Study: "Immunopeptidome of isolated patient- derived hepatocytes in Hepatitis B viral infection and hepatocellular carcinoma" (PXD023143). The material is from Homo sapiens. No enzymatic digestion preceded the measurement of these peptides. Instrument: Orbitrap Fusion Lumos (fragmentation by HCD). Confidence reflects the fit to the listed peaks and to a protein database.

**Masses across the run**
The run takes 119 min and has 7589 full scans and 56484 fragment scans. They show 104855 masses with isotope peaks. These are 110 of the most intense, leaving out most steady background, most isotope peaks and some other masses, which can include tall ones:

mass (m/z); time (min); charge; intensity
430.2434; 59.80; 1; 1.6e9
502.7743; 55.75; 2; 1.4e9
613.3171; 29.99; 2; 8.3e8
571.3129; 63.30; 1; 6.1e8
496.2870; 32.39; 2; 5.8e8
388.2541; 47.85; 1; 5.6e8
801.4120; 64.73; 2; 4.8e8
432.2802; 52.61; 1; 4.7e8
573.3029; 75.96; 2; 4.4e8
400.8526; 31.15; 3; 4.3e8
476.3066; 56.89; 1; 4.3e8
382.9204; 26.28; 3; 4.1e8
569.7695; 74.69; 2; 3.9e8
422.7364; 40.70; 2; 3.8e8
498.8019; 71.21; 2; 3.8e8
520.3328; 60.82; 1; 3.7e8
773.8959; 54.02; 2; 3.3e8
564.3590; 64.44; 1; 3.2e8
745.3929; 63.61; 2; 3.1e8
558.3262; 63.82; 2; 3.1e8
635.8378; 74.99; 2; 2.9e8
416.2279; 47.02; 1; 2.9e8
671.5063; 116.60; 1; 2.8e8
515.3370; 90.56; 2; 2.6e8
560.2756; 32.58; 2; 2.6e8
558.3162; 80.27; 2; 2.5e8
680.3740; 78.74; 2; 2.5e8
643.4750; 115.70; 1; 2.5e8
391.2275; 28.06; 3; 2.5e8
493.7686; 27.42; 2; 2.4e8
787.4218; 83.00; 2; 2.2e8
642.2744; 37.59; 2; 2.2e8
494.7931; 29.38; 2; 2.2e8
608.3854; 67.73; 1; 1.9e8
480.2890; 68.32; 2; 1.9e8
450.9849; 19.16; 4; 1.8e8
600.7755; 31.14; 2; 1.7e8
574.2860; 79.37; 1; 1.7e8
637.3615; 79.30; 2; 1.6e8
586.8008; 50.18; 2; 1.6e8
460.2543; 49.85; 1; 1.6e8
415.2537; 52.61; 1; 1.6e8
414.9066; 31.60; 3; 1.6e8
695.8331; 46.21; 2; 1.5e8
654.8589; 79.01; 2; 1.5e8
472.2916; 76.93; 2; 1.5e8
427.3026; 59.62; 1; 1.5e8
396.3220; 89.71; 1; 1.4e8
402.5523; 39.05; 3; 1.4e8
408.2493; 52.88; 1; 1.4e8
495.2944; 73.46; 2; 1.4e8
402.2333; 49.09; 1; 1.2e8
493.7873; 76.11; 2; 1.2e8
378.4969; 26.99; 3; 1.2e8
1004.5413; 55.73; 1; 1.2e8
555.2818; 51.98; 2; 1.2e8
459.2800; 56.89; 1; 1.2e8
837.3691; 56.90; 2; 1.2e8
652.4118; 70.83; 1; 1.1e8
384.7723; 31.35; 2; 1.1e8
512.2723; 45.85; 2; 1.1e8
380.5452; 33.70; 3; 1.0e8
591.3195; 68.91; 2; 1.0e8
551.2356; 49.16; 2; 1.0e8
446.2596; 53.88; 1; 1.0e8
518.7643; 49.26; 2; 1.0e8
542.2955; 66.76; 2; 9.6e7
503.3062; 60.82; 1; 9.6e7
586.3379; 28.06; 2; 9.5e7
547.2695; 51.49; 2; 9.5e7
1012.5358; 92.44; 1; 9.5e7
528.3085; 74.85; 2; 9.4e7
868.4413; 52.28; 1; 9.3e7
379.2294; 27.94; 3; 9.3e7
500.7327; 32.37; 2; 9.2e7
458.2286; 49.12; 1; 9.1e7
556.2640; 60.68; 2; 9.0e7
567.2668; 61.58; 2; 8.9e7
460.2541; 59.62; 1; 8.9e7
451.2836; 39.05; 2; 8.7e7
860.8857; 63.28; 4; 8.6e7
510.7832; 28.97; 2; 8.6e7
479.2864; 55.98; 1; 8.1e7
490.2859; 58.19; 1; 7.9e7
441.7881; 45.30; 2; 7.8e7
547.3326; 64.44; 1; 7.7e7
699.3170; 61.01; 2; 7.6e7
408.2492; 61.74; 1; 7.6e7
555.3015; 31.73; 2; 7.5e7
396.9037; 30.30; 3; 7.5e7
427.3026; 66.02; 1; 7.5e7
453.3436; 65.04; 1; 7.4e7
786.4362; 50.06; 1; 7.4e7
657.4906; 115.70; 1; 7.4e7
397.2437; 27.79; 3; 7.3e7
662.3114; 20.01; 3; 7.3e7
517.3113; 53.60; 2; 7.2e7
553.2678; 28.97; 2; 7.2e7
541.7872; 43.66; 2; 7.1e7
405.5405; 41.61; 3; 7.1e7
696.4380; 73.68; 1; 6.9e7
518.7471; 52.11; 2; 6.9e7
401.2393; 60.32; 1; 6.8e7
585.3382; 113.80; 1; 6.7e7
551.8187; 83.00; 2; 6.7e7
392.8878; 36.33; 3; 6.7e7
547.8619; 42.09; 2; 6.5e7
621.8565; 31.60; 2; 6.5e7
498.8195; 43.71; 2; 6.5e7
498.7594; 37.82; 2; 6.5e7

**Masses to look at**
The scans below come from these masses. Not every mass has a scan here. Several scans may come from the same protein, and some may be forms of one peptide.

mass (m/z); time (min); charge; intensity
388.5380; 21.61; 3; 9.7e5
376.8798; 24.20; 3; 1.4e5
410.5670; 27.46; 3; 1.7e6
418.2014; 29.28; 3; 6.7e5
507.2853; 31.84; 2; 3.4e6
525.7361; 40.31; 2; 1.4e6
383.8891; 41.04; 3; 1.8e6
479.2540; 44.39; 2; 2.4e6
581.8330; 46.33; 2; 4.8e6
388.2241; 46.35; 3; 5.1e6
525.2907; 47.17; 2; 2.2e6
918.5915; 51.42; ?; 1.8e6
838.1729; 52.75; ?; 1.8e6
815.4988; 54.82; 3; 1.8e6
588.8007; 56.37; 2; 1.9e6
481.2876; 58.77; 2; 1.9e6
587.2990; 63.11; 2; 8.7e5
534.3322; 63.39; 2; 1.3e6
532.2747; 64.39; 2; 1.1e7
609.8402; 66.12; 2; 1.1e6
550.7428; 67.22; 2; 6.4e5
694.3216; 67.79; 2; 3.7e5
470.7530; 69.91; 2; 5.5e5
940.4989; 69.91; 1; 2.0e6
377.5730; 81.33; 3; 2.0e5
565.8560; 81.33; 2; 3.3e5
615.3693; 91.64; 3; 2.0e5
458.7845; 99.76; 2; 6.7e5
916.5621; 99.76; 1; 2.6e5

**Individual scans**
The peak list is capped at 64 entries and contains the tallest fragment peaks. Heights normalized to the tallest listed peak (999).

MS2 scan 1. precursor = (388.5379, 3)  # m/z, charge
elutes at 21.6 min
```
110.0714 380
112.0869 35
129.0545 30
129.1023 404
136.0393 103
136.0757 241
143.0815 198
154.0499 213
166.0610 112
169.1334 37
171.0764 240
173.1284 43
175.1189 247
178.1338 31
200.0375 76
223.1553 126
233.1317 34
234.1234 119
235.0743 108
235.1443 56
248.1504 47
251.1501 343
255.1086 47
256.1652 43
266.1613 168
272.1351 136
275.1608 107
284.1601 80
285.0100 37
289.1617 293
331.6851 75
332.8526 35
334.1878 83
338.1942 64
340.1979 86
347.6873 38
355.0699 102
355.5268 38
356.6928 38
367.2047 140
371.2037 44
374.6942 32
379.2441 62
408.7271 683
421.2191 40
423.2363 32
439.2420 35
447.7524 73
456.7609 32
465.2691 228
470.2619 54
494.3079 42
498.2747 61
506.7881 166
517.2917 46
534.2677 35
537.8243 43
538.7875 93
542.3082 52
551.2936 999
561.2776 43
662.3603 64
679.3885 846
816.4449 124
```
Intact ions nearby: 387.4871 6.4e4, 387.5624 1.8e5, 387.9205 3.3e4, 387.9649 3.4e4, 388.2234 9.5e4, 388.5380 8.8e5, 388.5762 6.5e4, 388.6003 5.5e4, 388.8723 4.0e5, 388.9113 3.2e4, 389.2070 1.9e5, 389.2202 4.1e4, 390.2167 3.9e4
Likeliest peptide: SM(ox)LHKYVNR
Probability: 0.99
Other candidates: none
Identified fragments:
* 551.29 = y4
* 679.39 = y5
* 408.73 = y6^2+
* 110.07 = Imm-H
* 251.15 = int LH
* 289.16 = y2
* 175.12 = y1
* 136.08 = Imm-Y
* 171.08 = b2-64
* 465.27 = y7^2+
* 266.16 = int HK
* 506.79 = y8-64^2+
* 367.20 = p-64^3+
* 272.14 = y2-17
* 223.16 = int LH-28
* 816.44 = y6
* 235.07 = b2
* 538.79 = y8^2+
* 340.20 = y5^2+
* 284.16 = b3-64
* 331.69 = y5-17^2+
* 662.36 = y5-17
* 379.24 = int LHK
* 542.31 = int LHKY
* 371.20 = y3-17
* 421.22 = b4-64
* 534.27 = y4-17
* 112.09 = Imm-R-17
* 456.76 = y7-17^2+

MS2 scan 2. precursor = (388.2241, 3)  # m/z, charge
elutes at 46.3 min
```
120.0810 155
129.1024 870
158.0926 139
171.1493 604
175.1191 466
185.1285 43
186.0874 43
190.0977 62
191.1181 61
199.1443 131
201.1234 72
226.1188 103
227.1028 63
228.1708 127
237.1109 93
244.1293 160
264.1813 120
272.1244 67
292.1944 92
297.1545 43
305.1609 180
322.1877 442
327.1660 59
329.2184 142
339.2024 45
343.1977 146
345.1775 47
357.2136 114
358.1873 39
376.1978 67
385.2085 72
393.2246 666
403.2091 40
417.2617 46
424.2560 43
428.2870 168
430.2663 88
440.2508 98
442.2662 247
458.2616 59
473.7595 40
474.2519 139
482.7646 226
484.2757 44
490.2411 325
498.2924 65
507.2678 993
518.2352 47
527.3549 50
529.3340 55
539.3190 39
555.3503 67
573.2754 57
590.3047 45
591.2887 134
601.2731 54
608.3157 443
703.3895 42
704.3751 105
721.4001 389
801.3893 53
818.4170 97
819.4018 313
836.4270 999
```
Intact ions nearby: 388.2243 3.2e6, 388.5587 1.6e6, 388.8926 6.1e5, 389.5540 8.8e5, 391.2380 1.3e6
Likeliest peptide: VVKDITNAFR
Probability: 0.99
Other candidates: none
Identified fragments:
* 836.43 = y7
* 507.27 = y4
* 393.22 = y3
* 171.15 = a2
* 175.12 = y1
* 608.32 = y5
* 322.19 = y2
* 721.40 = y6
* 490.24 = y4-17
* 819.40 = y7-17
* 442.27 = b4
* 482.76 = y8^2+
* 305.16 = y2-17
* 244.13 = int KD
* 120.08 = Imm-F
* 343.20 = int VKD
* 474.25 = y8-17^2+
* 158.09 = y1-17
* 591.29 = y5-17
* 199.14 = b2
* 228.17 = int VK
* 357.21 = int KDI
* 704.38 = y6-17
* 818.42 = y7-18
* 555.35 = b5
* 376.20 = y3-17
* 458.26 = int KDIT
* 527.35 = a5
* 590.30 = y5-18
* 186.09 = int NA
* 424.26 = b4-18
* 703.39 = y6-18
* 473.76 = y8-18^2+

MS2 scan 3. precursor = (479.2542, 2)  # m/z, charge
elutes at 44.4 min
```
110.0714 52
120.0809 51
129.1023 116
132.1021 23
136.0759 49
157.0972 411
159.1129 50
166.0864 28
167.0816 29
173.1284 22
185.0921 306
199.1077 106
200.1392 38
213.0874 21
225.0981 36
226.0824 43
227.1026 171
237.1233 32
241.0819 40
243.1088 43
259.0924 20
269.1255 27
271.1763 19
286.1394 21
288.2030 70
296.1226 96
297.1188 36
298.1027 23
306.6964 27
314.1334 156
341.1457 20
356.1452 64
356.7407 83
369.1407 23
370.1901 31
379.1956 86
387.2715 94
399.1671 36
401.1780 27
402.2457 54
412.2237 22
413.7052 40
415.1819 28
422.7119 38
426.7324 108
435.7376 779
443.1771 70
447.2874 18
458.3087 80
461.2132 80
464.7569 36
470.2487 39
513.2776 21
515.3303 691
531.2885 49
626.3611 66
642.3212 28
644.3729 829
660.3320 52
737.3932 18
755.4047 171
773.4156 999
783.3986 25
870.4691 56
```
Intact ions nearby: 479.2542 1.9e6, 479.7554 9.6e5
Likeliest peptide: SPEEGAVRL
Probability: 0.99
Other candidates: none
Identified fragments:
* 773.42 = y7
* 644.37 = y6
* 435.74 = y8^2+
* 515.33 = y5
* 157.10 = a2
* 185.09 = b2
* 227.10 = int PE
* 755.40 = y7-18
* 314.13 = b3
* 426.73 = y8-18^2+
* 199.11 = int PE-28
* 296.12 = b3-18
* 387.27 = y3
* 458.31 = y4
* 288.20 = y2
* 443.18 = b4
* 626.36 = y6-18
* 356.15 = int PEE
* 870.47 = y8
* 241.08 = int EE-18
* 413.71 = b8^2+
* 470.25 = p-18^2+
* 167.08 = b2-18
* 415.18 = a4
* 132.10 = y1
* 286.14 = a3
* 259.09 = int EE
* 271.18 = y2-17

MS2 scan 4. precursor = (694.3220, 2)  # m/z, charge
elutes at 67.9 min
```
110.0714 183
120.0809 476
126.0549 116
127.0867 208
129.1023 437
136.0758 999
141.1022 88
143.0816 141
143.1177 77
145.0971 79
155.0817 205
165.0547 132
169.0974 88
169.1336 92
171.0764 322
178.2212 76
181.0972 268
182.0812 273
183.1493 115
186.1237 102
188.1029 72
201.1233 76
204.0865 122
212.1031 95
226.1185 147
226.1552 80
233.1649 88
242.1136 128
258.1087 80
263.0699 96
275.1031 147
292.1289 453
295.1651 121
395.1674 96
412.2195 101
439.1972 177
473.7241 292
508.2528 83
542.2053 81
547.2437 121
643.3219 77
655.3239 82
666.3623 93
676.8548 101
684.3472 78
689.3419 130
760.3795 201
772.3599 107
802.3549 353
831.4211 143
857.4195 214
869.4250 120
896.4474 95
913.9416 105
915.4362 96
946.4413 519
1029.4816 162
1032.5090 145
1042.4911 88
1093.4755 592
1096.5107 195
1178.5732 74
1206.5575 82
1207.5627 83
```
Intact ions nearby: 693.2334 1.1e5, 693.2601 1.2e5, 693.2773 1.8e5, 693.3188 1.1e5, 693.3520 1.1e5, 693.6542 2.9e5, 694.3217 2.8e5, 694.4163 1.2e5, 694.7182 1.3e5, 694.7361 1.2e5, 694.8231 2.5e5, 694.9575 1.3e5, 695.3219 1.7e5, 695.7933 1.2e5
Likeliest peptide: YQFIHAADM(ox)LY
Probability: 0.99
Other candidates: none
Identified fragments:
* 136.08 = Imm-Y
* 1093.48 = b9
* 946.44 = b8
* 120.08 = Imm-F
* 292.13 = b2
* 473.72 = b8^2+
* 182.08 = y1
* 760.38 = b6
* 1096.51 = y9
* 110.07 = Imm-H
* 439.20 = b3
* 1029.48 = b9-64
* 275.10 = b2-17
* 1032.51 = y9-64
* 831.42 = b7
* 143.08 = int AA
* 689.34 = b5
* 547.24 = b9^2+
* 295.17 = y2
* 772.36 = y7-64
* 395.17 = int HAAD
* 263.07 = int DM(ox)
* 1207.56 = b10 isotope
* 1206.56 = b10
* 258.11 = int AAD
* 1178.57 = a10

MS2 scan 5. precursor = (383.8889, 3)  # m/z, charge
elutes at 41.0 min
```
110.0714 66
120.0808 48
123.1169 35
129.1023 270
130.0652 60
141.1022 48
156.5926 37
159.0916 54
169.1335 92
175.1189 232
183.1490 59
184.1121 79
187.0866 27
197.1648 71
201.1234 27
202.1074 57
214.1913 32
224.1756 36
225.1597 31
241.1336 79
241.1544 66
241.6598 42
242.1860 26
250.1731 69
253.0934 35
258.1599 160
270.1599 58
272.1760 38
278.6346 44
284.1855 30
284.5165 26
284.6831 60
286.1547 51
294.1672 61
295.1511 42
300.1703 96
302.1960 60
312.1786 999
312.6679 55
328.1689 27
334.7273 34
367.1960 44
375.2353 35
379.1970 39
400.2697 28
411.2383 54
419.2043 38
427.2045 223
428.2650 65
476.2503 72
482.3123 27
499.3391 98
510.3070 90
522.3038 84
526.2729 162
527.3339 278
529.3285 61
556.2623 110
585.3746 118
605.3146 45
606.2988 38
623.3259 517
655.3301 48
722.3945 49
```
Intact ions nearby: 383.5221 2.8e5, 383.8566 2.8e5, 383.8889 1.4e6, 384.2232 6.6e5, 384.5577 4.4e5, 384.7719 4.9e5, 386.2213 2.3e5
Likeliest peptide: KIWVPVDHR
Probability: 0.99
Other candidates: none
Identified fragments:
* 312.18 = y2
* 623.33 = y5
* 527.33 = b4
* 175.12 = y1
* 427.20 = y3
* 526.27 = y4
* 258.16 = int WV-28
* 499.34 = a4
* 300.17 = int IW
* 510.31 = b4-17
* 110.07 = Imm-H
* 428.27 = b3
* 294.17 = y2-18
* 411.24 = b3-17
* 159.09 = Imm-W
* 286.15 = int WV
* 722.39 = y6
* 605.31 = y5-18
* 295.15 = y2-17
* 272.18 = int IW-28
* 606.30 = y5-17
* 156.59 = y2^2+
* 224.18 = b2-18
* 253.09 = int DH
* 214.19 = a2
* 225.16 = b2-17
* 400.27 = a3
* 242.19 = b2

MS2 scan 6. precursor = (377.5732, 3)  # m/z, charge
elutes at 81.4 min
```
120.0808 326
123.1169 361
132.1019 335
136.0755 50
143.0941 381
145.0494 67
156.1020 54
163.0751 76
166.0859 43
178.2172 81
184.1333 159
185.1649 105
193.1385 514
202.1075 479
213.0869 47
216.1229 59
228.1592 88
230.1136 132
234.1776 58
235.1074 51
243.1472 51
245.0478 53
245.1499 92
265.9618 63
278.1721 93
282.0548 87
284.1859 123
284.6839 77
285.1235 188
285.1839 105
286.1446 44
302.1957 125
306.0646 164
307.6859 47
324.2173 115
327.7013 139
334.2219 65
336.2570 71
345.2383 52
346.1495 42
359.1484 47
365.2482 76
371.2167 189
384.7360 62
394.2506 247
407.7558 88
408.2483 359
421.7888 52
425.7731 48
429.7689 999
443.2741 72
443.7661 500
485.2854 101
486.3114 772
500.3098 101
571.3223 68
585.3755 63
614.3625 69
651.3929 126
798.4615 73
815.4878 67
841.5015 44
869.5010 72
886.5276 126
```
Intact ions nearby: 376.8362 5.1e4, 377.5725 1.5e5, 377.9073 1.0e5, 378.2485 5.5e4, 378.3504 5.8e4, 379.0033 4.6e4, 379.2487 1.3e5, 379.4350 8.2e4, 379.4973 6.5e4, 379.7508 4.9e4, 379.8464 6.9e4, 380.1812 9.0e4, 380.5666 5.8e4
Likeliest peptide: ERLRIFALL
Probability: 0.85
Other candidates: none
Identified fragments:
* 443.77 = b7^2+
* 408.25 = b6^2+
* 132.10 = y1
* 120.08 = Imm-F
* 886.53 = b7
* 651.39 = b5-17
* 500.31 = b8^2+
* 278.17 = b4^2+
* 798.46 = b6-17
* 869.50 = b7-17
* 815.49 = b6

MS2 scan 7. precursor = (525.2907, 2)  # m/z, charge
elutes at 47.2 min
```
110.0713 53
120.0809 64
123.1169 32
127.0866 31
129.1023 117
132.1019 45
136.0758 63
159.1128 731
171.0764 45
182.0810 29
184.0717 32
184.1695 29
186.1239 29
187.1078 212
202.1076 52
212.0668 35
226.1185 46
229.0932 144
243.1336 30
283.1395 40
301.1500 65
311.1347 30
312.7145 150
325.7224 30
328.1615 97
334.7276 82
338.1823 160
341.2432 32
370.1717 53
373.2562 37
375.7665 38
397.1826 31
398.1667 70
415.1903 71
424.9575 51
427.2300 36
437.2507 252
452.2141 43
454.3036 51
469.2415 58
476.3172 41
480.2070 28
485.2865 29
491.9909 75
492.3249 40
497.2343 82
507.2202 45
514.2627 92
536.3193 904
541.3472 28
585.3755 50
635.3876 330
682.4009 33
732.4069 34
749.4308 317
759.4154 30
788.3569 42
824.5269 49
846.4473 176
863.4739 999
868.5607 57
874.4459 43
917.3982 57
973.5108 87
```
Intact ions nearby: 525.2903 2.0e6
Likeliest peptide: SVNNVVVRY
Probability: 0.99
Other candidates: none
Identified fragments:
* 863.47 = y7
* 536.32 = y4
* 159.11 = a2
* 635.39 = y5
* 749.43 = y6
* 437.25 = y3
* 187.11 = b2
* 846.45 = y7-17
* 338.18 = y2
* 229.09 = int NN
* 328.16 = int VNN
* 514.26 = b5
* 497.23 = b5-17
* 415.19 = b4
* 398.17 = b4-17
* 301.15 = b3
* 136.08 = Imm-Y
* 283.14 = b3-18
* 427.23 = int VNNV
* 732.41 = y6-17
* 397.18 = b4-18
* 182.08 = y1

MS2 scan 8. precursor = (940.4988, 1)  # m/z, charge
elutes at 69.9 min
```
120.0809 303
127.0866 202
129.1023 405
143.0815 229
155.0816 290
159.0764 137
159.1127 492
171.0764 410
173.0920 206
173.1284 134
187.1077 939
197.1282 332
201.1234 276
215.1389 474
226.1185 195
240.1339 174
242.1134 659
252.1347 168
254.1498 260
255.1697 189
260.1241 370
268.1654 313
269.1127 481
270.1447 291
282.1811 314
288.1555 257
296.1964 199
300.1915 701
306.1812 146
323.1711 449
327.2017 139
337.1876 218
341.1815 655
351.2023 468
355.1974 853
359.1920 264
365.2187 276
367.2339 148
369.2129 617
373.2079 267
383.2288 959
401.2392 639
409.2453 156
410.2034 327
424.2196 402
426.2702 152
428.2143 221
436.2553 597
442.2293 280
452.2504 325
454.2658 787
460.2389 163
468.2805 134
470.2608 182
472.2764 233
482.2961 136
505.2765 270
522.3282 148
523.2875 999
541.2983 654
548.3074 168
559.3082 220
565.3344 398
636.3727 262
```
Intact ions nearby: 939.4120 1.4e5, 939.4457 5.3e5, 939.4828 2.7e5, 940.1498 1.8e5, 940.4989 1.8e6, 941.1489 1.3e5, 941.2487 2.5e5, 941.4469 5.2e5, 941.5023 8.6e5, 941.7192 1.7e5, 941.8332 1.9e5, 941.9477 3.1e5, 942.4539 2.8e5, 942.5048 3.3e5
Likeliest peptide: SVLTASLSY
Probability: 0.99
Other candidates: none
Identified fragments:
* 383.23 = b4-18
* 187.11 = b2
* 454.27 = b5-18
* 300.19 = b3
* 242.11 = int TAS-18
* 541.30 = b6-18
* 401.24 = b4
* 159.11 = a2
* 269.11 = y2
* 260.12 = int TAS
* 270.14 = int SLS-18
* 373.21 = int LTAS
* 359.19 = int ASLS
* 288.16 = int SLS
* 472.28 = b5
* 559.31 = b6

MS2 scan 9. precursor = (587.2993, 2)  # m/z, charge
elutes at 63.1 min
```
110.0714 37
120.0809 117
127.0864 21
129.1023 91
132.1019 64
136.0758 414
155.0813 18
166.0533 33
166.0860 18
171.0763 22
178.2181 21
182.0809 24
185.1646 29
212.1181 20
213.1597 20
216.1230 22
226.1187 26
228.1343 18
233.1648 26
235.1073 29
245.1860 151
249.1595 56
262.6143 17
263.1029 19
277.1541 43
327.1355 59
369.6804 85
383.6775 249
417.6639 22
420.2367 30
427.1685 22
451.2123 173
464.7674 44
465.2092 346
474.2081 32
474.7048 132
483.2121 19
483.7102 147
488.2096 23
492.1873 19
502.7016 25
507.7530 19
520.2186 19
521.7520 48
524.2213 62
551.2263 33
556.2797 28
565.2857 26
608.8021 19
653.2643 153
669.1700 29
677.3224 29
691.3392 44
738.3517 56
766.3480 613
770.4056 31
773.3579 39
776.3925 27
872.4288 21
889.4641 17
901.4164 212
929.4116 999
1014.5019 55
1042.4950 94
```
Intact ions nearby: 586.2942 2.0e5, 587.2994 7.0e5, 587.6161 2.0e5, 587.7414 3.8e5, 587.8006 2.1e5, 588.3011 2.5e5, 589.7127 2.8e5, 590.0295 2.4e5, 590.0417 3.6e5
Likeliest peptide: HRDDELYIL
Probability: 0.90
Other candidates: none
Identified fragments:
* 929.41 = b7
* 766.35 = b6
* 136.08 = Imm-Y
* 465.21 = b7^2+
* 383.68 = b6^2+
* 901.42 = a7
* 653.26 = b5
* 245.19 = y2
* 1042.50 = b8
* 132.10 = y1
* 524.22 = b4
* 327.14 = b5^2+
* 738.35 = a6
* 249.16 = int LY-28
* 1014.50 = a8
* 521.75 = b8^2+
* 277.15 = int LY
* 110.07 = Imm-H
* 262.61 = b4^2+

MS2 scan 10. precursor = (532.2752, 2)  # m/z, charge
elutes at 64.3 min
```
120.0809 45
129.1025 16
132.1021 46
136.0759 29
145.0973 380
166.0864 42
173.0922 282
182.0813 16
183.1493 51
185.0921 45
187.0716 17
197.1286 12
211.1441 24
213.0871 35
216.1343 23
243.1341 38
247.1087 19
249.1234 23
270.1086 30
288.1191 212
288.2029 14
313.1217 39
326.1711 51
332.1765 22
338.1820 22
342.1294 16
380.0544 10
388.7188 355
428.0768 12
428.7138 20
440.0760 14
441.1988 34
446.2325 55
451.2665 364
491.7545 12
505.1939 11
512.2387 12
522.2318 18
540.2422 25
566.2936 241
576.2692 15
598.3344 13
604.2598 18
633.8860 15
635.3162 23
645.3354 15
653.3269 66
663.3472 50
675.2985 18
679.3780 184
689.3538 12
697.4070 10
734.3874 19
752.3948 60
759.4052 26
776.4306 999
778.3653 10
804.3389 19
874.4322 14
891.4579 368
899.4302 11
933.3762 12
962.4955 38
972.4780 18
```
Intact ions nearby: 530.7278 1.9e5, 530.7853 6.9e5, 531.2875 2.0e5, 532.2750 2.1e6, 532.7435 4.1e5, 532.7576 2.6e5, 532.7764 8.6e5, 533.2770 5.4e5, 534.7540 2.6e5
Likeliest peptide: TADPLDYRL
Probability: 0.99
Other candidates: none
Identified fragments:
* 776.43 = y6
* 145.10 = a2
* 891.46 = y7
* 451.27 = y3
* 388.72 = y6^2+
* 173.09 = b2
* 566.29 = y4
* 288.12 = b3
* 679.38 = y5
* 446.23 = y7^2+
* 326.17 = int DPL
* 183.15 = int PL-28
* 132.10 = y1
* 185.09 = int DP-28
* 962.50 = y8
* 213.09 = int DP
* 441.20 = int DPLD
* 270.11 = b3-18
* 136.08 = Imm-Y
* 759.41 = y6-17
* 211.14 = int PL
* 187.07 = int AD
* 645.34 = int PLDYR
* 874.43 = y7-17
* 288.20 = y2

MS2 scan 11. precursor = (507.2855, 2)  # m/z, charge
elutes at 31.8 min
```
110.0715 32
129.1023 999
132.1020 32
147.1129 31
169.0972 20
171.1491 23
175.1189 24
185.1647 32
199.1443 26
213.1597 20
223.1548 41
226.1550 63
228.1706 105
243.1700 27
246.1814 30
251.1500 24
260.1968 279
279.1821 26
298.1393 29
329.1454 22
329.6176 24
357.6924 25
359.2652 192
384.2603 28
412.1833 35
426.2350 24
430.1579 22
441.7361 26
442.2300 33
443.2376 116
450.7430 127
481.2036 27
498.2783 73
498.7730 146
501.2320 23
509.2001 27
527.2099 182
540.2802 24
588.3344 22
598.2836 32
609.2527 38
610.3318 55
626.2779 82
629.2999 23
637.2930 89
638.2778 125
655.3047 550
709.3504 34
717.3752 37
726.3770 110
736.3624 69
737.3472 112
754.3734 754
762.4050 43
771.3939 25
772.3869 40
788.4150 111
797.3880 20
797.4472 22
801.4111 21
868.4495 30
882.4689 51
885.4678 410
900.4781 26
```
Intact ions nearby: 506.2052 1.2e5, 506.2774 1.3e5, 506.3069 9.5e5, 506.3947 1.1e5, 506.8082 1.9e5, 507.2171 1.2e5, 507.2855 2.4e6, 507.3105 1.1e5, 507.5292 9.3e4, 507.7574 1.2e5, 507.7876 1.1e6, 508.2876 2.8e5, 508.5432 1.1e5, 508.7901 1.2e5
Likeliest peptide: KPAENDVKL
Probability: 0.99
Other candidates: none
Identified fragments:
* 754.37 = b7
* 655.30 = b6
* 885.47 = y8
* 260.20 = y2
* 359.27 = y3
* 527.21 = int PAEND
* 498.77 = p-17^2+
* 638.28 = b6-17
* 443.24 = y8^2+
* 737.35 = b7-17
* 788.42 = y7
* 726.38 = a7
* 228.17 = int VK
* 637.29 = b6-18
* 626.28 = int PAENDV
* 498.28 = p-18^2+
* 736.36 = b7-18
* 226.16 = b2
* 882.47 = b8
* 717.38 = y6
* 412.18 = int PAEN
* 132.10 = y1
* 868.45 = y8-17
* 298.14 = int PAE
* 243.17 = y2-17
* 441.74 = b8^2+
* 279.18 = b3-18
* 771.39 = y7-17
* 426.24 = b4
* 540.28 = b5
* 329.15 = int NDV
* 430.16 = int AEND
* 588.33 = y5
* 169.10 = int PA

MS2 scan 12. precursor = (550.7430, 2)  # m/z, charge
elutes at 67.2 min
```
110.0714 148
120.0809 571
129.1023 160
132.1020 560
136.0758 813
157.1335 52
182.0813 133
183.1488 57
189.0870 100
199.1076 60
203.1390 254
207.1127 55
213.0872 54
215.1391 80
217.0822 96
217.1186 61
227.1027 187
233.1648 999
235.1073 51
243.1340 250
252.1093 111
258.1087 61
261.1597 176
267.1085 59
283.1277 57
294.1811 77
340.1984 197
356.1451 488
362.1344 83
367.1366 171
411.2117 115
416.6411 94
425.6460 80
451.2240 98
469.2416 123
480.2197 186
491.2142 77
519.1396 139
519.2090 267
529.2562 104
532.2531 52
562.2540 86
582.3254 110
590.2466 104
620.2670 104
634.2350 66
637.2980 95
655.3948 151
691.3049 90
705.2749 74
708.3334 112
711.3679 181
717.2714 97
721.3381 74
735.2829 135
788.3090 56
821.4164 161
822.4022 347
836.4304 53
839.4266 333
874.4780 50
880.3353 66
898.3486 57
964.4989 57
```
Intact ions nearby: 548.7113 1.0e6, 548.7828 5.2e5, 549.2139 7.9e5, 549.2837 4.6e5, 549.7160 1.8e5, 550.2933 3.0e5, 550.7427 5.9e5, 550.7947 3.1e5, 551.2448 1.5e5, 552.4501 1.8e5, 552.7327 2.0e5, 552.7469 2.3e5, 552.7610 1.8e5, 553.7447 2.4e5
Likeliest peptide: DTYPEEYAL
Probability: 0.99
Other candidates: none
Identified fragments:
* 136.08 = Imm-Y
* 132.10 = y1
* 356.15 = int PEE
* 519.21 = int YPEE
* 203.14 = y2
* 735.28 = b6
* 590.25 = int PEEYA
* 189.09 = a2
* 717.27 = b6-18
* 217.08 = b2
* 362.13 = b3-18
* 491.21 = int TYPE
* 721.34 = y6
* 880.34 = b7-18
* 898.35 = b7
Apparently also in the isolation window: FIQEIEHAL (2+), giving b2 261.16, y3 340.20, y4 469.24, y5 582.33, y6 711.37, y7 839.43

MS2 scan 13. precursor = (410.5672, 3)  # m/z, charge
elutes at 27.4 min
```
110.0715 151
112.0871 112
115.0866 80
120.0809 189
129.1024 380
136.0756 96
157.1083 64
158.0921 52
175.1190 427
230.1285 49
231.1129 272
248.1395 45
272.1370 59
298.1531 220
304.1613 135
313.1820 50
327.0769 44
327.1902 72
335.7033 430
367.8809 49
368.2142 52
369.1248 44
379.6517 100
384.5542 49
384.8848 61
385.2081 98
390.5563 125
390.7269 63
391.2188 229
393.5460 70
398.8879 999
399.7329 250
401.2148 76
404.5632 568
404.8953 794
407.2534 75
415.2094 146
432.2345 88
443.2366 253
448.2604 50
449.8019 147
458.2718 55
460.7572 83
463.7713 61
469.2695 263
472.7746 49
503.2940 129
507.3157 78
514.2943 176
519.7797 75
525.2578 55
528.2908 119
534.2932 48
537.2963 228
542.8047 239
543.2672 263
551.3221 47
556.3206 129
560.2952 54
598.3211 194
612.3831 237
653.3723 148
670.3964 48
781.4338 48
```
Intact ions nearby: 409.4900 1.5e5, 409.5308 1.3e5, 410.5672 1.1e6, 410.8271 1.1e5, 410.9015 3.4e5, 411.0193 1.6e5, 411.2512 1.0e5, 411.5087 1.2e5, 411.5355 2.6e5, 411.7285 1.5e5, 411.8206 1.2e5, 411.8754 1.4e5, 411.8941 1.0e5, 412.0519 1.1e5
Likeliest peptide: QFRQPLRER
Probability: 0.99
Other candidates: none
Identified fragments:
* 404.90 = p-17^3+
* 404.56 = p-18^3+
* 335.70 = y5^2+
* 175.12 = y1
* 543.27 = b4-17
* 469.27 = y7-17^2+
* 443.24 = y3-17
* 399.73 = y6^2+
* 542.80 = y8-17^2+
* 391.22 = y6-17^2+
* 120.08 = Imm-F
* 653.37 = y5-17
* 415.21 = b3-17
* 304.16 = y2
* 556.32 = y4-17
* 528.29 = b8^2+
* 112.09 = Imm-R-17
* 432.23 = b3
* 519.78 = b8-17^2+
* 327.19 = y5-17^2+
* 157.11 = y1-18
* 390.73 = y6-18^2+
* 463.77 = b7^2+
* 272.14 = b4-17^2+
* 560.30 = b4
* 158.09 = y1-17
* 368.21 = y8^3+ isotope
* 367.88 = y8^3+
* 781.43 = y6-17
* 670.40 = y5
* 551.32 = y8^2+
* 248.14 = a2

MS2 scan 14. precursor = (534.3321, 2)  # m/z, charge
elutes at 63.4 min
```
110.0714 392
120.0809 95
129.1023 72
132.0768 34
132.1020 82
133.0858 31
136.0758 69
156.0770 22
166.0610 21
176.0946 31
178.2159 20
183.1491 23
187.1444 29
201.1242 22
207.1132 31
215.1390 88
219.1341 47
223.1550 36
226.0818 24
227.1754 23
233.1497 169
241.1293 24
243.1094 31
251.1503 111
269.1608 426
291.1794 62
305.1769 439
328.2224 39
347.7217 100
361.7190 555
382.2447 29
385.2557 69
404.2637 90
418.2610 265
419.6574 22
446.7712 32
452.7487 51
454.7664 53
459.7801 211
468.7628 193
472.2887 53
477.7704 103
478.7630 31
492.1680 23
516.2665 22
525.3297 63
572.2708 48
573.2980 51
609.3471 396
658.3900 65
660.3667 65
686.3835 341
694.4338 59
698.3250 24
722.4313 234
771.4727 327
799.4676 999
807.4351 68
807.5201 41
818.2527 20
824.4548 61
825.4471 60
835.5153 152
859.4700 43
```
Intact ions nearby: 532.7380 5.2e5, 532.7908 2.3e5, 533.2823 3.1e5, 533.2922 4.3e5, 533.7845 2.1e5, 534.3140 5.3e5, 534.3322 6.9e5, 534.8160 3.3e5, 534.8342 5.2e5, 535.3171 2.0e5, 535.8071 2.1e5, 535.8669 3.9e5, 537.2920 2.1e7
Likeliest peptide: TRTLHLLTL
Probability: 0.99
Other candidates: none
Identified fragments:
* 361.72 = b6^2+
* 305.18 = b5^2+
* 609.35 = b5
* 110.07 = Imm-H
* 418.26 = b7^2+
* 722.43 = b6
* 459.78 = b8-18^2+
* 233.15 = y2
* 835.52 = b7
* 251.15 = int LH
* 215.14 = y2-18
* 132.10 = y1
* 525.33 = p-18^2+
* 694.43 = a6
* 472.29 = b4
* 807.52 = a7
* 328.22 = y3-18
* 223.16 = int LH-28
* 241.13 = b2-17
* 227.18 = int LL
Apparently also in the isolation window: TRDSLLIHL (2+), giving y2 269.16, y3 382.24, b5 573.30, b6 686.38, b7 799.47

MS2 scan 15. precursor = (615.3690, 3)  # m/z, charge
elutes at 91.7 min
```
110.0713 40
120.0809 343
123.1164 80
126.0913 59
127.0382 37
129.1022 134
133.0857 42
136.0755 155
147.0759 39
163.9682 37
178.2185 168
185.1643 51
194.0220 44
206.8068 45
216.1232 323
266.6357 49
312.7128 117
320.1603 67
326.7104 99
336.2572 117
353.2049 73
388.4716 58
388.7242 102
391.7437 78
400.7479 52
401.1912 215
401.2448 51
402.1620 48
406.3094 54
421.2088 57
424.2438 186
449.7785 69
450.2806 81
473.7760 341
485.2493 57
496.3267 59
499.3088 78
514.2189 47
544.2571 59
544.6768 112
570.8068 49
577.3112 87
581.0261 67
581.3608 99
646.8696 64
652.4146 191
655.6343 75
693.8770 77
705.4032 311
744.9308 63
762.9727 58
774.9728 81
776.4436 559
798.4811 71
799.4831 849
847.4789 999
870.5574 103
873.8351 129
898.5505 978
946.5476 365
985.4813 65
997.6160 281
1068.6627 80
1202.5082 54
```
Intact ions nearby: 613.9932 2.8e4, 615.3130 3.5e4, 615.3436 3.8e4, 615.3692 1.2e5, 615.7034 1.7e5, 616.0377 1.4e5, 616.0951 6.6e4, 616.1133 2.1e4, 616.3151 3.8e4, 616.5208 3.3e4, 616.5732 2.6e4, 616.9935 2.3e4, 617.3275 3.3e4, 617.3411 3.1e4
Likeliest peptide: (ac)-ALLRGVFVVAAKRTPFG
Probability: 0.99
Other candidates: none
Identified fragments:
* 847.48 = y8
* 898.55 = b8
* 799.48 = b7
* 776.44 = y7
* 946.55 = y9
* 120.08 = Imm-F
* 473.78 = y9^2+
* 705.40 = y6
* 997.62 = b9
* 652.41 = b6
* 424.24 = y8^2+
* 870.56 = a8
* 388.72 = y7^2+
* 326.71 = b6^2+
* 577.31 = y5
* 1068.66 = b10
* 499.31 = b9^2+
* 353.20 = y6^2+
* 449.78 = b8^2+
* 320.16 = y3
* 496.33 = b4
* 762.97 = b14^2+
* 421.21 = y4

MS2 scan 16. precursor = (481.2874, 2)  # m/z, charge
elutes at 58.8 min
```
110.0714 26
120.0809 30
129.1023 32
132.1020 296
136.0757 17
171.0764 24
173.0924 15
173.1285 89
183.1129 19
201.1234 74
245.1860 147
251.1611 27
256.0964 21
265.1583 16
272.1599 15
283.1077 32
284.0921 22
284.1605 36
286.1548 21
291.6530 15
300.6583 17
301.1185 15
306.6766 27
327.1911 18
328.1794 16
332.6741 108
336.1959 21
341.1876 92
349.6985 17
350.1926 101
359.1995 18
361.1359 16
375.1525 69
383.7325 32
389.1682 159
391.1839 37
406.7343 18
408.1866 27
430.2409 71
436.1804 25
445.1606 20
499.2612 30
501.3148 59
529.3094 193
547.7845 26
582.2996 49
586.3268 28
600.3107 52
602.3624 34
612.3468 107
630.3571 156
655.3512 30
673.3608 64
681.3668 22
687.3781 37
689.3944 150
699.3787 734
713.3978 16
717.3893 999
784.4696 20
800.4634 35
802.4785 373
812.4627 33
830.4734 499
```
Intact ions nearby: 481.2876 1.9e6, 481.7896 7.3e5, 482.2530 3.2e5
Likeliest peptide: TRTAVTSLL
Probability: 0.90
Other candidates: ISARTTSII [0.10]
Identified fragments, assuming the first:
* 717.39 = b7
* 699.38 = b7-18
* 830.47 = b8
* 802.48 = a8
* 132.10 = y1
* 529.31 = b5
* 630.36 = b6
* 689.39 = a7
* 245.19 = y2
* 612.35 = b6-18
* 350.19 = b7-18^2+
* 173.13 = int VT-28
* 201.12 = int VT
* 430.24 = b4
* 501.31 = a5
* 602.36 = a6
* 812.46 = b8-18
* 306.68 = b6-18^2+
* 183.11 = int VT-18
* 359.20 = b3
* 406.73 = b8-18^2+
* 265.16 = b5^2+
* 272.16 = int TAV
* 173.09 = int TA

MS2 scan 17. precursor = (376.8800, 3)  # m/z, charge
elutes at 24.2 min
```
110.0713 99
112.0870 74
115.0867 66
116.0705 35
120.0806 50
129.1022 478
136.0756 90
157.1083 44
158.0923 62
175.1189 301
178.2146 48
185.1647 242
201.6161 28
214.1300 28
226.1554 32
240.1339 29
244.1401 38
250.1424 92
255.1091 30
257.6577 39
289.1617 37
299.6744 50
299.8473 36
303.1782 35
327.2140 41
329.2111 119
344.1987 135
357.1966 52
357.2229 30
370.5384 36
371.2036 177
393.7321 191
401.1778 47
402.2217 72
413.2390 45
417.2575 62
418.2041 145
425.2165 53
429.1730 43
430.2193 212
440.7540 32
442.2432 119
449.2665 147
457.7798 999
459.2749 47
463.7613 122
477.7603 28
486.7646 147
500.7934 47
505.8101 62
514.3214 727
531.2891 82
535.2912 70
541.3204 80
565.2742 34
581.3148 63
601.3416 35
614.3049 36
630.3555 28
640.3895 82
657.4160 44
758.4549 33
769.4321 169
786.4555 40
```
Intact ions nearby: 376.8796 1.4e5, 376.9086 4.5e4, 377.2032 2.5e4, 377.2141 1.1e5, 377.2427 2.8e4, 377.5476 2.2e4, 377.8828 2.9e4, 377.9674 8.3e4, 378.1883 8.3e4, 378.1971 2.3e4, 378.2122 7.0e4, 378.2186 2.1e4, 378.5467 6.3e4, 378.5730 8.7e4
Likeliest peptide: RGLDRINER
Probability: 0.99
Other candidates: none
Identified fragments:
* 175.12 = y1
* 371.20 = p-17^3+
* 486.76 = y8^2+
* 418.20 = y3
* 344.20 = y5^2+
* 442.24 = b4
* 531.29 = y4
* 112.09 = Imm-R-17
* 581.31 = b5-17
* 158.09 = y1-17
* 425.22 = b4-17
* 299.67 = b5^2+
* 401.18 = y3-17
* 413.24 = b7^2+
* 157.11 = y1-18
* 327.21 = b3
* 477.76 = b8^2+
* 214.13 = b2

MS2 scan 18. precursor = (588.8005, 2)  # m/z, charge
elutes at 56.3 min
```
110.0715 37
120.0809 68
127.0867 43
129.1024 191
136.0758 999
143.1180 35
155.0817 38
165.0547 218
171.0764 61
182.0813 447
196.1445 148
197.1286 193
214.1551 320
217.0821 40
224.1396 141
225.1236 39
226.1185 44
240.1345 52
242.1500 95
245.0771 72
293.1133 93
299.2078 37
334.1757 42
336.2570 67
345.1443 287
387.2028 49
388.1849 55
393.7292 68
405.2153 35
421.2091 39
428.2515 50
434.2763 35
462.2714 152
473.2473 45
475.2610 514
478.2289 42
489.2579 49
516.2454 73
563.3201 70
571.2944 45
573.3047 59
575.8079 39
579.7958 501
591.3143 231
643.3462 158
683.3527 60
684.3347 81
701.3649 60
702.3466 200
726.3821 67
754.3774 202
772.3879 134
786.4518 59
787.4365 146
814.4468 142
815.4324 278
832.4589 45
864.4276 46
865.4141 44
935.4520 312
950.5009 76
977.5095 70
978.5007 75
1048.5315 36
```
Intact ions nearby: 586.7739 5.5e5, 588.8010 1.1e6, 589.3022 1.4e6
Likeliest peptide: QLYEKGLYY
Probability: 0.99
Other candidates: none
Identified fragments:
* 136.08 = Imm-Y
* 579.80 = p-18^2+
* 182.08 = y1
* 214.16 = a2
* 935.45 = y7
* 345.14 = y2
* 815.43 = b7-17
* 754.38 = y6-18
* 702.35 = b6-17
* 643.35 = y5
* 462.27 = int KGLY
* 814.45 = b7-18
* 224.14 = b2-18
* 772.39 = y6
* 242.15 = b2
* 293.11 = int YE
* 978.50 = b8-17
* 516.25 = b4-18
* 977.51 = b8-18
* 701.36 = b6-18
* 388.18 = b3-17
* 428.25 = int EKGL
* 387.20 = b3-18
* 489.26 = b8-18^2+
* 832.46 = b7
* 334.18 = int GLY
* 478.23 = int YEKG
* 225.12 = b2-17
* 421.21 = int YEK
* 299.21 = int KGL
* 1048.53 = y8
* 405.22 = b3

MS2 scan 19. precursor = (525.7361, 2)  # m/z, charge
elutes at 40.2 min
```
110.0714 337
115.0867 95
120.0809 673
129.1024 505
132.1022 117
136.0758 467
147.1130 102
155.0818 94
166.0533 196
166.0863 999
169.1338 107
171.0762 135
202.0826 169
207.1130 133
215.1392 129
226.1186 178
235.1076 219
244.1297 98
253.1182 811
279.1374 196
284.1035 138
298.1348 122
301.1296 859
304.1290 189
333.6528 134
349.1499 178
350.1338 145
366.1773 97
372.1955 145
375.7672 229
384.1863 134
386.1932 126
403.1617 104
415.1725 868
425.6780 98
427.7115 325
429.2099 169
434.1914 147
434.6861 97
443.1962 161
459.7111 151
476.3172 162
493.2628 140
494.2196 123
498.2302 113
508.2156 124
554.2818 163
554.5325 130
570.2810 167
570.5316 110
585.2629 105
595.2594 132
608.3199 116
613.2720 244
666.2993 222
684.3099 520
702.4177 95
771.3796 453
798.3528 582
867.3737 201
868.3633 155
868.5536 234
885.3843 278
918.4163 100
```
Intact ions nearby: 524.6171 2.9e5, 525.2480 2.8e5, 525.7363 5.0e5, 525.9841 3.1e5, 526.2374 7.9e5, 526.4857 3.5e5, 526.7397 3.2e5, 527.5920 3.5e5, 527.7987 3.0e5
Likeliest peptide: YHNPTANSF
Probability: 0.99
Other candidates: none
Identified fragments:
* 166.09 = y1
* 415.17 = b3
* 301.13 = b2
* 253.12 = y2
* 120.08 = Imm-F
* 798.35 = b7
* 684.31 = b6
* 136.08 = Imm-Y
* 110.07 = Imm-H
* 885.38 = b8
* 613.27 = b5
* 666.30 = b6-18
* 235.11 = y2-18
* 867.37 = b8-18
* 349.15 = y3-18
* 202.08 = int NS
* 443.20 = b8^2+
* 868.36 = b8-17
* 434.19 = b8-18^2+
* 350.13 = y3-17
* 384.19 = int NPTA
* 333.65 = b6-18^2+
* 595.26 = b5-18
* 494.22 = b4-18
* 298.13 = b5-18^2+
* 434.69 = b8-17^2+

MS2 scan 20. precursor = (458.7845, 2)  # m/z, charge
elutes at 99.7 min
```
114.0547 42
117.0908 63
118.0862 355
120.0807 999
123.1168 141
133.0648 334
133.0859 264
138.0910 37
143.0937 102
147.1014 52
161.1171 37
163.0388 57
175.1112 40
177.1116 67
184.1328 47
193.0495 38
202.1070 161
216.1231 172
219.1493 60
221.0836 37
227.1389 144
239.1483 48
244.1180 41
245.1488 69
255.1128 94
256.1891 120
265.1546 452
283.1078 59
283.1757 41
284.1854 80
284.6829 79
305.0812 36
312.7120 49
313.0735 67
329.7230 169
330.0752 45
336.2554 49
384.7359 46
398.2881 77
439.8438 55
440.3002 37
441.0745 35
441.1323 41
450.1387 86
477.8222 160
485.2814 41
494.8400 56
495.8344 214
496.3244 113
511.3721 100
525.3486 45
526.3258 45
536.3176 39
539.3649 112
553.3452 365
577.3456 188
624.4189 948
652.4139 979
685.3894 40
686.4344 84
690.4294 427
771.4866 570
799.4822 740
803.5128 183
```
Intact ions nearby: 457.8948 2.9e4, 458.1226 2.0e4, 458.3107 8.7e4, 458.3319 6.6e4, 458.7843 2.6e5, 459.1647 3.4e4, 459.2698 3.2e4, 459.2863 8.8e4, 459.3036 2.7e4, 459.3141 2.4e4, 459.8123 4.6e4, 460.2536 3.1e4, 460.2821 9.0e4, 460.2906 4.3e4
Relative to scan 15, this peptide measures about 927.53 Da lighter. Recurring here: scan 15's b4, b6 and b7.
Likeliest peptide: (ac)-ALLRGVFV
Probability: 0.99
Other candidates: none
Identified fragments:
* 120.08 = Imm-F
* 652.41 = b6
* 624.42 = a6
* 799.48 = b7
* 771.49 = a7
* 265.15 = y2
* 690.43 = y6
* 553.35 = b5
* 118.09 = y1
* 577.35 = y5
* 803.51 = y7
* 227.14 = b2
* 496.32 = b4
* 525.35 = a5
* 114.05 = b1
* 536.32 = b5-17
* 440.30 = int LLRG

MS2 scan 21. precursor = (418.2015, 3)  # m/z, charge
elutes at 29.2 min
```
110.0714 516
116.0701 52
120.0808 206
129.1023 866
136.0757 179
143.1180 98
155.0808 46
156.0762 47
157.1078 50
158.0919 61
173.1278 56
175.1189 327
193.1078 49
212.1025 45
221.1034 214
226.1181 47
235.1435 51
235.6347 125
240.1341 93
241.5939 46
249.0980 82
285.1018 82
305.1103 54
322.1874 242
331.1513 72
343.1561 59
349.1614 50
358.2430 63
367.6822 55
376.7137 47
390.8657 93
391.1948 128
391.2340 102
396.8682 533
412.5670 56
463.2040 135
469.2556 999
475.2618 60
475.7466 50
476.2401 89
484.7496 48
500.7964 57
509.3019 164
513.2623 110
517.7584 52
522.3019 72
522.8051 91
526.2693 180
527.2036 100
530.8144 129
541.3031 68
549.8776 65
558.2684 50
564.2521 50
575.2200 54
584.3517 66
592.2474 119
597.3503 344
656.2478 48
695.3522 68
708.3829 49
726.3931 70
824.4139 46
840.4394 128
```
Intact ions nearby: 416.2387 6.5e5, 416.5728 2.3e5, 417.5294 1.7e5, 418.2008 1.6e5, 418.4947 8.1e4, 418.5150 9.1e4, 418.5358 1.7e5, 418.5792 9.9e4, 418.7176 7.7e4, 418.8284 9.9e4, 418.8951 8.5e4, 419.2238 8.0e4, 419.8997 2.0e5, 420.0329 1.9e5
Likeliest peptide: HM(ox)QNEKFFR
Probability: 0.99
Other candidates: none
Identified fragments:
* 469.26 = y3
* 396.87 = p-64^3+
* 110.07 = Imm-H
* 597.35 = y4
* 175.12 = y1
* 322.19 = y2
* 221.10 = b2-64
* 120.08 = Imm-F
* 526.27 = y8-64^2+
* 463.20 = b4-64
* 840.44 = y6
* 592.25 = b5-64
* 527.20 = b4
* 476.24 = y7-17^2+
* 285.10 = b2
* 726.39 = y5
* 158.09 = y1-17
* 349.16 = b3-64
* 157.11 = y1-18
* 558.27 = y8^2+
* 475.75 = y7-18^2+
* 708.38 = y5-18
* 656.25 = b5
* 484.75 = y7^2+

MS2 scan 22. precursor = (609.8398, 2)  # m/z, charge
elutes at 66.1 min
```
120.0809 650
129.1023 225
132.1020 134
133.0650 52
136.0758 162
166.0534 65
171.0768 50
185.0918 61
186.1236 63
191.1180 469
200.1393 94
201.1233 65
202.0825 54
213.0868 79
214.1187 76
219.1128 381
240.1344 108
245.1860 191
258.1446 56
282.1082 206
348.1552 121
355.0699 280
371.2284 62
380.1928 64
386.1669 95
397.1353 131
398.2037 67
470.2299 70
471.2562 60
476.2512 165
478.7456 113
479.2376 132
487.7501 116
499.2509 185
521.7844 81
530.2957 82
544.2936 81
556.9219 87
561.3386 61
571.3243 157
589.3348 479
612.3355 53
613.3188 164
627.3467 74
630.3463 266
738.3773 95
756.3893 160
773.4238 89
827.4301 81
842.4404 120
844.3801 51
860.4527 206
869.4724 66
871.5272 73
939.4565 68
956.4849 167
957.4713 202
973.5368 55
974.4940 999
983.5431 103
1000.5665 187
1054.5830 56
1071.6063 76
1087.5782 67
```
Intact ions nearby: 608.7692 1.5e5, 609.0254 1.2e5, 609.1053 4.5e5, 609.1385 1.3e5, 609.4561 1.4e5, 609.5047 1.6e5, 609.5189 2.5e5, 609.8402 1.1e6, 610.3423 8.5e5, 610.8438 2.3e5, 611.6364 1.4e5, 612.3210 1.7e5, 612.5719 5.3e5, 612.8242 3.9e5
Likeliest peptide: FAEKLPSSNLL
Probability: 0.99
Other candidates: none
Identified fragments:
* 974.49 = b9
* 120.08 = Imm-F
* 589.33 = b5
* 191.12 = a2
* 219.11 = b2
* 630.35 = y6
* 860.45 = b8
* 957.47 = b9-17
* 245.19 = y2
* 1000.57 = y9
* 499.25 = int PSSNL
* 956.48 = b9-18
* 476.25 = b4
* 613.32 = y6-17
* 756.39 = b7-17
* 571.32 = b5-18
* 132.10 = y1
* 479.24 = b9-17^2+
* 348.16 = b3
* 842.44 = b8-18
* 487.75 = b9^2+
* 478.75 = b9-18^2+
* 240.13 = int EK-18
* 983.54 = y9-17
* 386.17 = int PSSN
* 773.42 = b7
* 544.29 = b10^2+
* 1071.61 = y10
* 871.53 = y8
* 1087.58 = b10
* 371.23 = int EKL
* 561.34 = a5
* 185.09 = int PS
* 258.14 = int EK
* 1054.58 = y10-17
* 202.08 = int SN
* 612.34 = y6-18

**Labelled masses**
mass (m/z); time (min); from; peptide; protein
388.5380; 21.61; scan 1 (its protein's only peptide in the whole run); SM(ox)LHKYVNR; CALHM6 (rests on one peptide)
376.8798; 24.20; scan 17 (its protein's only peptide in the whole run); RGLDRINER; PPP3CC (rests on one peptide)
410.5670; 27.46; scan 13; QFRQPLRER; DENND4B
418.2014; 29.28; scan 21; HM(ox)QNEKFFR; AHR
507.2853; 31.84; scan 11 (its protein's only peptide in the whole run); KPAENDVKL; UBLCP1 (rests on one peptide)
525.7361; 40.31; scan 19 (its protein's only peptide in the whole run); YHNPTANSF; VASP (rests on one peptide)
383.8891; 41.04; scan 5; KIWVPVDHR; PFKFB3
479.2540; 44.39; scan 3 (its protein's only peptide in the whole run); SPEEGAVRL; PRR12 (rests on one peptide)
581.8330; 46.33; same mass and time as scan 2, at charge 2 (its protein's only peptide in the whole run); VVKDITNAFR; PTAR1 (rests on one peptide)
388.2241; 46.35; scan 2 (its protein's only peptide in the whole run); VVKDITNAFR; PTAR1 (rests on one peptide)
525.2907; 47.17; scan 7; SVNNVVVRY; ATRN
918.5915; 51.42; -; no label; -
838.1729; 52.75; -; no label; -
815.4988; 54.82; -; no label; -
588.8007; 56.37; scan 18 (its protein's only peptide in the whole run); QLYEKGLYY; WDR19 (rests on one peptide)
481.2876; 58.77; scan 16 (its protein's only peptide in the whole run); TRTAVTSLL; MRPL27 (rests on one peptide)
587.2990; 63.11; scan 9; HRDDELYIL; PREPL
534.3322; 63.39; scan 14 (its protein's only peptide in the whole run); TRTLHLLTL; FEZ2 (rests on one peptide)
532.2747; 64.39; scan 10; TADPLDYRL; NUP98
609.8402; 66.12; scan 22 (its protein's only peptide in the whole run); FAEKLPSSNLL; STBD1 (rests on one peptide)
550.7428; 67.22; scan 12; DTYPEEYAL; PFKFB3
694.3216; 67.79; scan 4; YQFIHAADM(ox)LY; AHR
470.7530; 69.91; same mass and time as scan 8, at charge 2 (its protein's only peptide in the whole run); SVLTASLSY; GRINA (rests on one peptide)
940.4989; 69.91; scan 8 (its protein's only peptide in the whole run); SVLTASLSY; GRINA (rests on one peptide)
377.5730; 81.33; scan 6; ERLRIFALL; NUP98
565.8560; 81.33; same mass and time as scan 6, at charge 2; ERLRIFALL; NUP98
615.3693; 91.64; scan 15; (ac)-ALLRGVFVVAAKRTPFG; ACAA2
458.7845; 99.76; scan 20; (ac)-ALLRGVFV; ACAA2
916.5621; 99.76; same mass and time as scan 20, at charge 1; (ac)-ALLRGVFV; ACAA2

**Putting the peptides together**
- Scans 4 and 21: 2 peptides of Aryl hydrocarbon receptor (AHR, P35869). These scans cover residues 322-332 and 555-563 of its 848 residues.
- Scans 5 and 12: 2 peptides of 6-phosphofructo-2-kinase/fructose-2,6-bisphosphatase 3 (PFKFB3, Q16875). These scans cover residues 12-20 and 339-347 of its 520 residues.
- Scans 6 and 10: 2 peptides of Nuclear pore complex protein Nup98-Nup96 (NUP98, P52948). These scans cover residues 1394-1402 and 1516-1524 of its 1817 residues.
- Scans 15 and 20: 2 peptides of 3-ketoacyl-CoA thiolase, mitochondrial (ACAA2, P42765). These scans cover residues 2-18 of its 397 residues.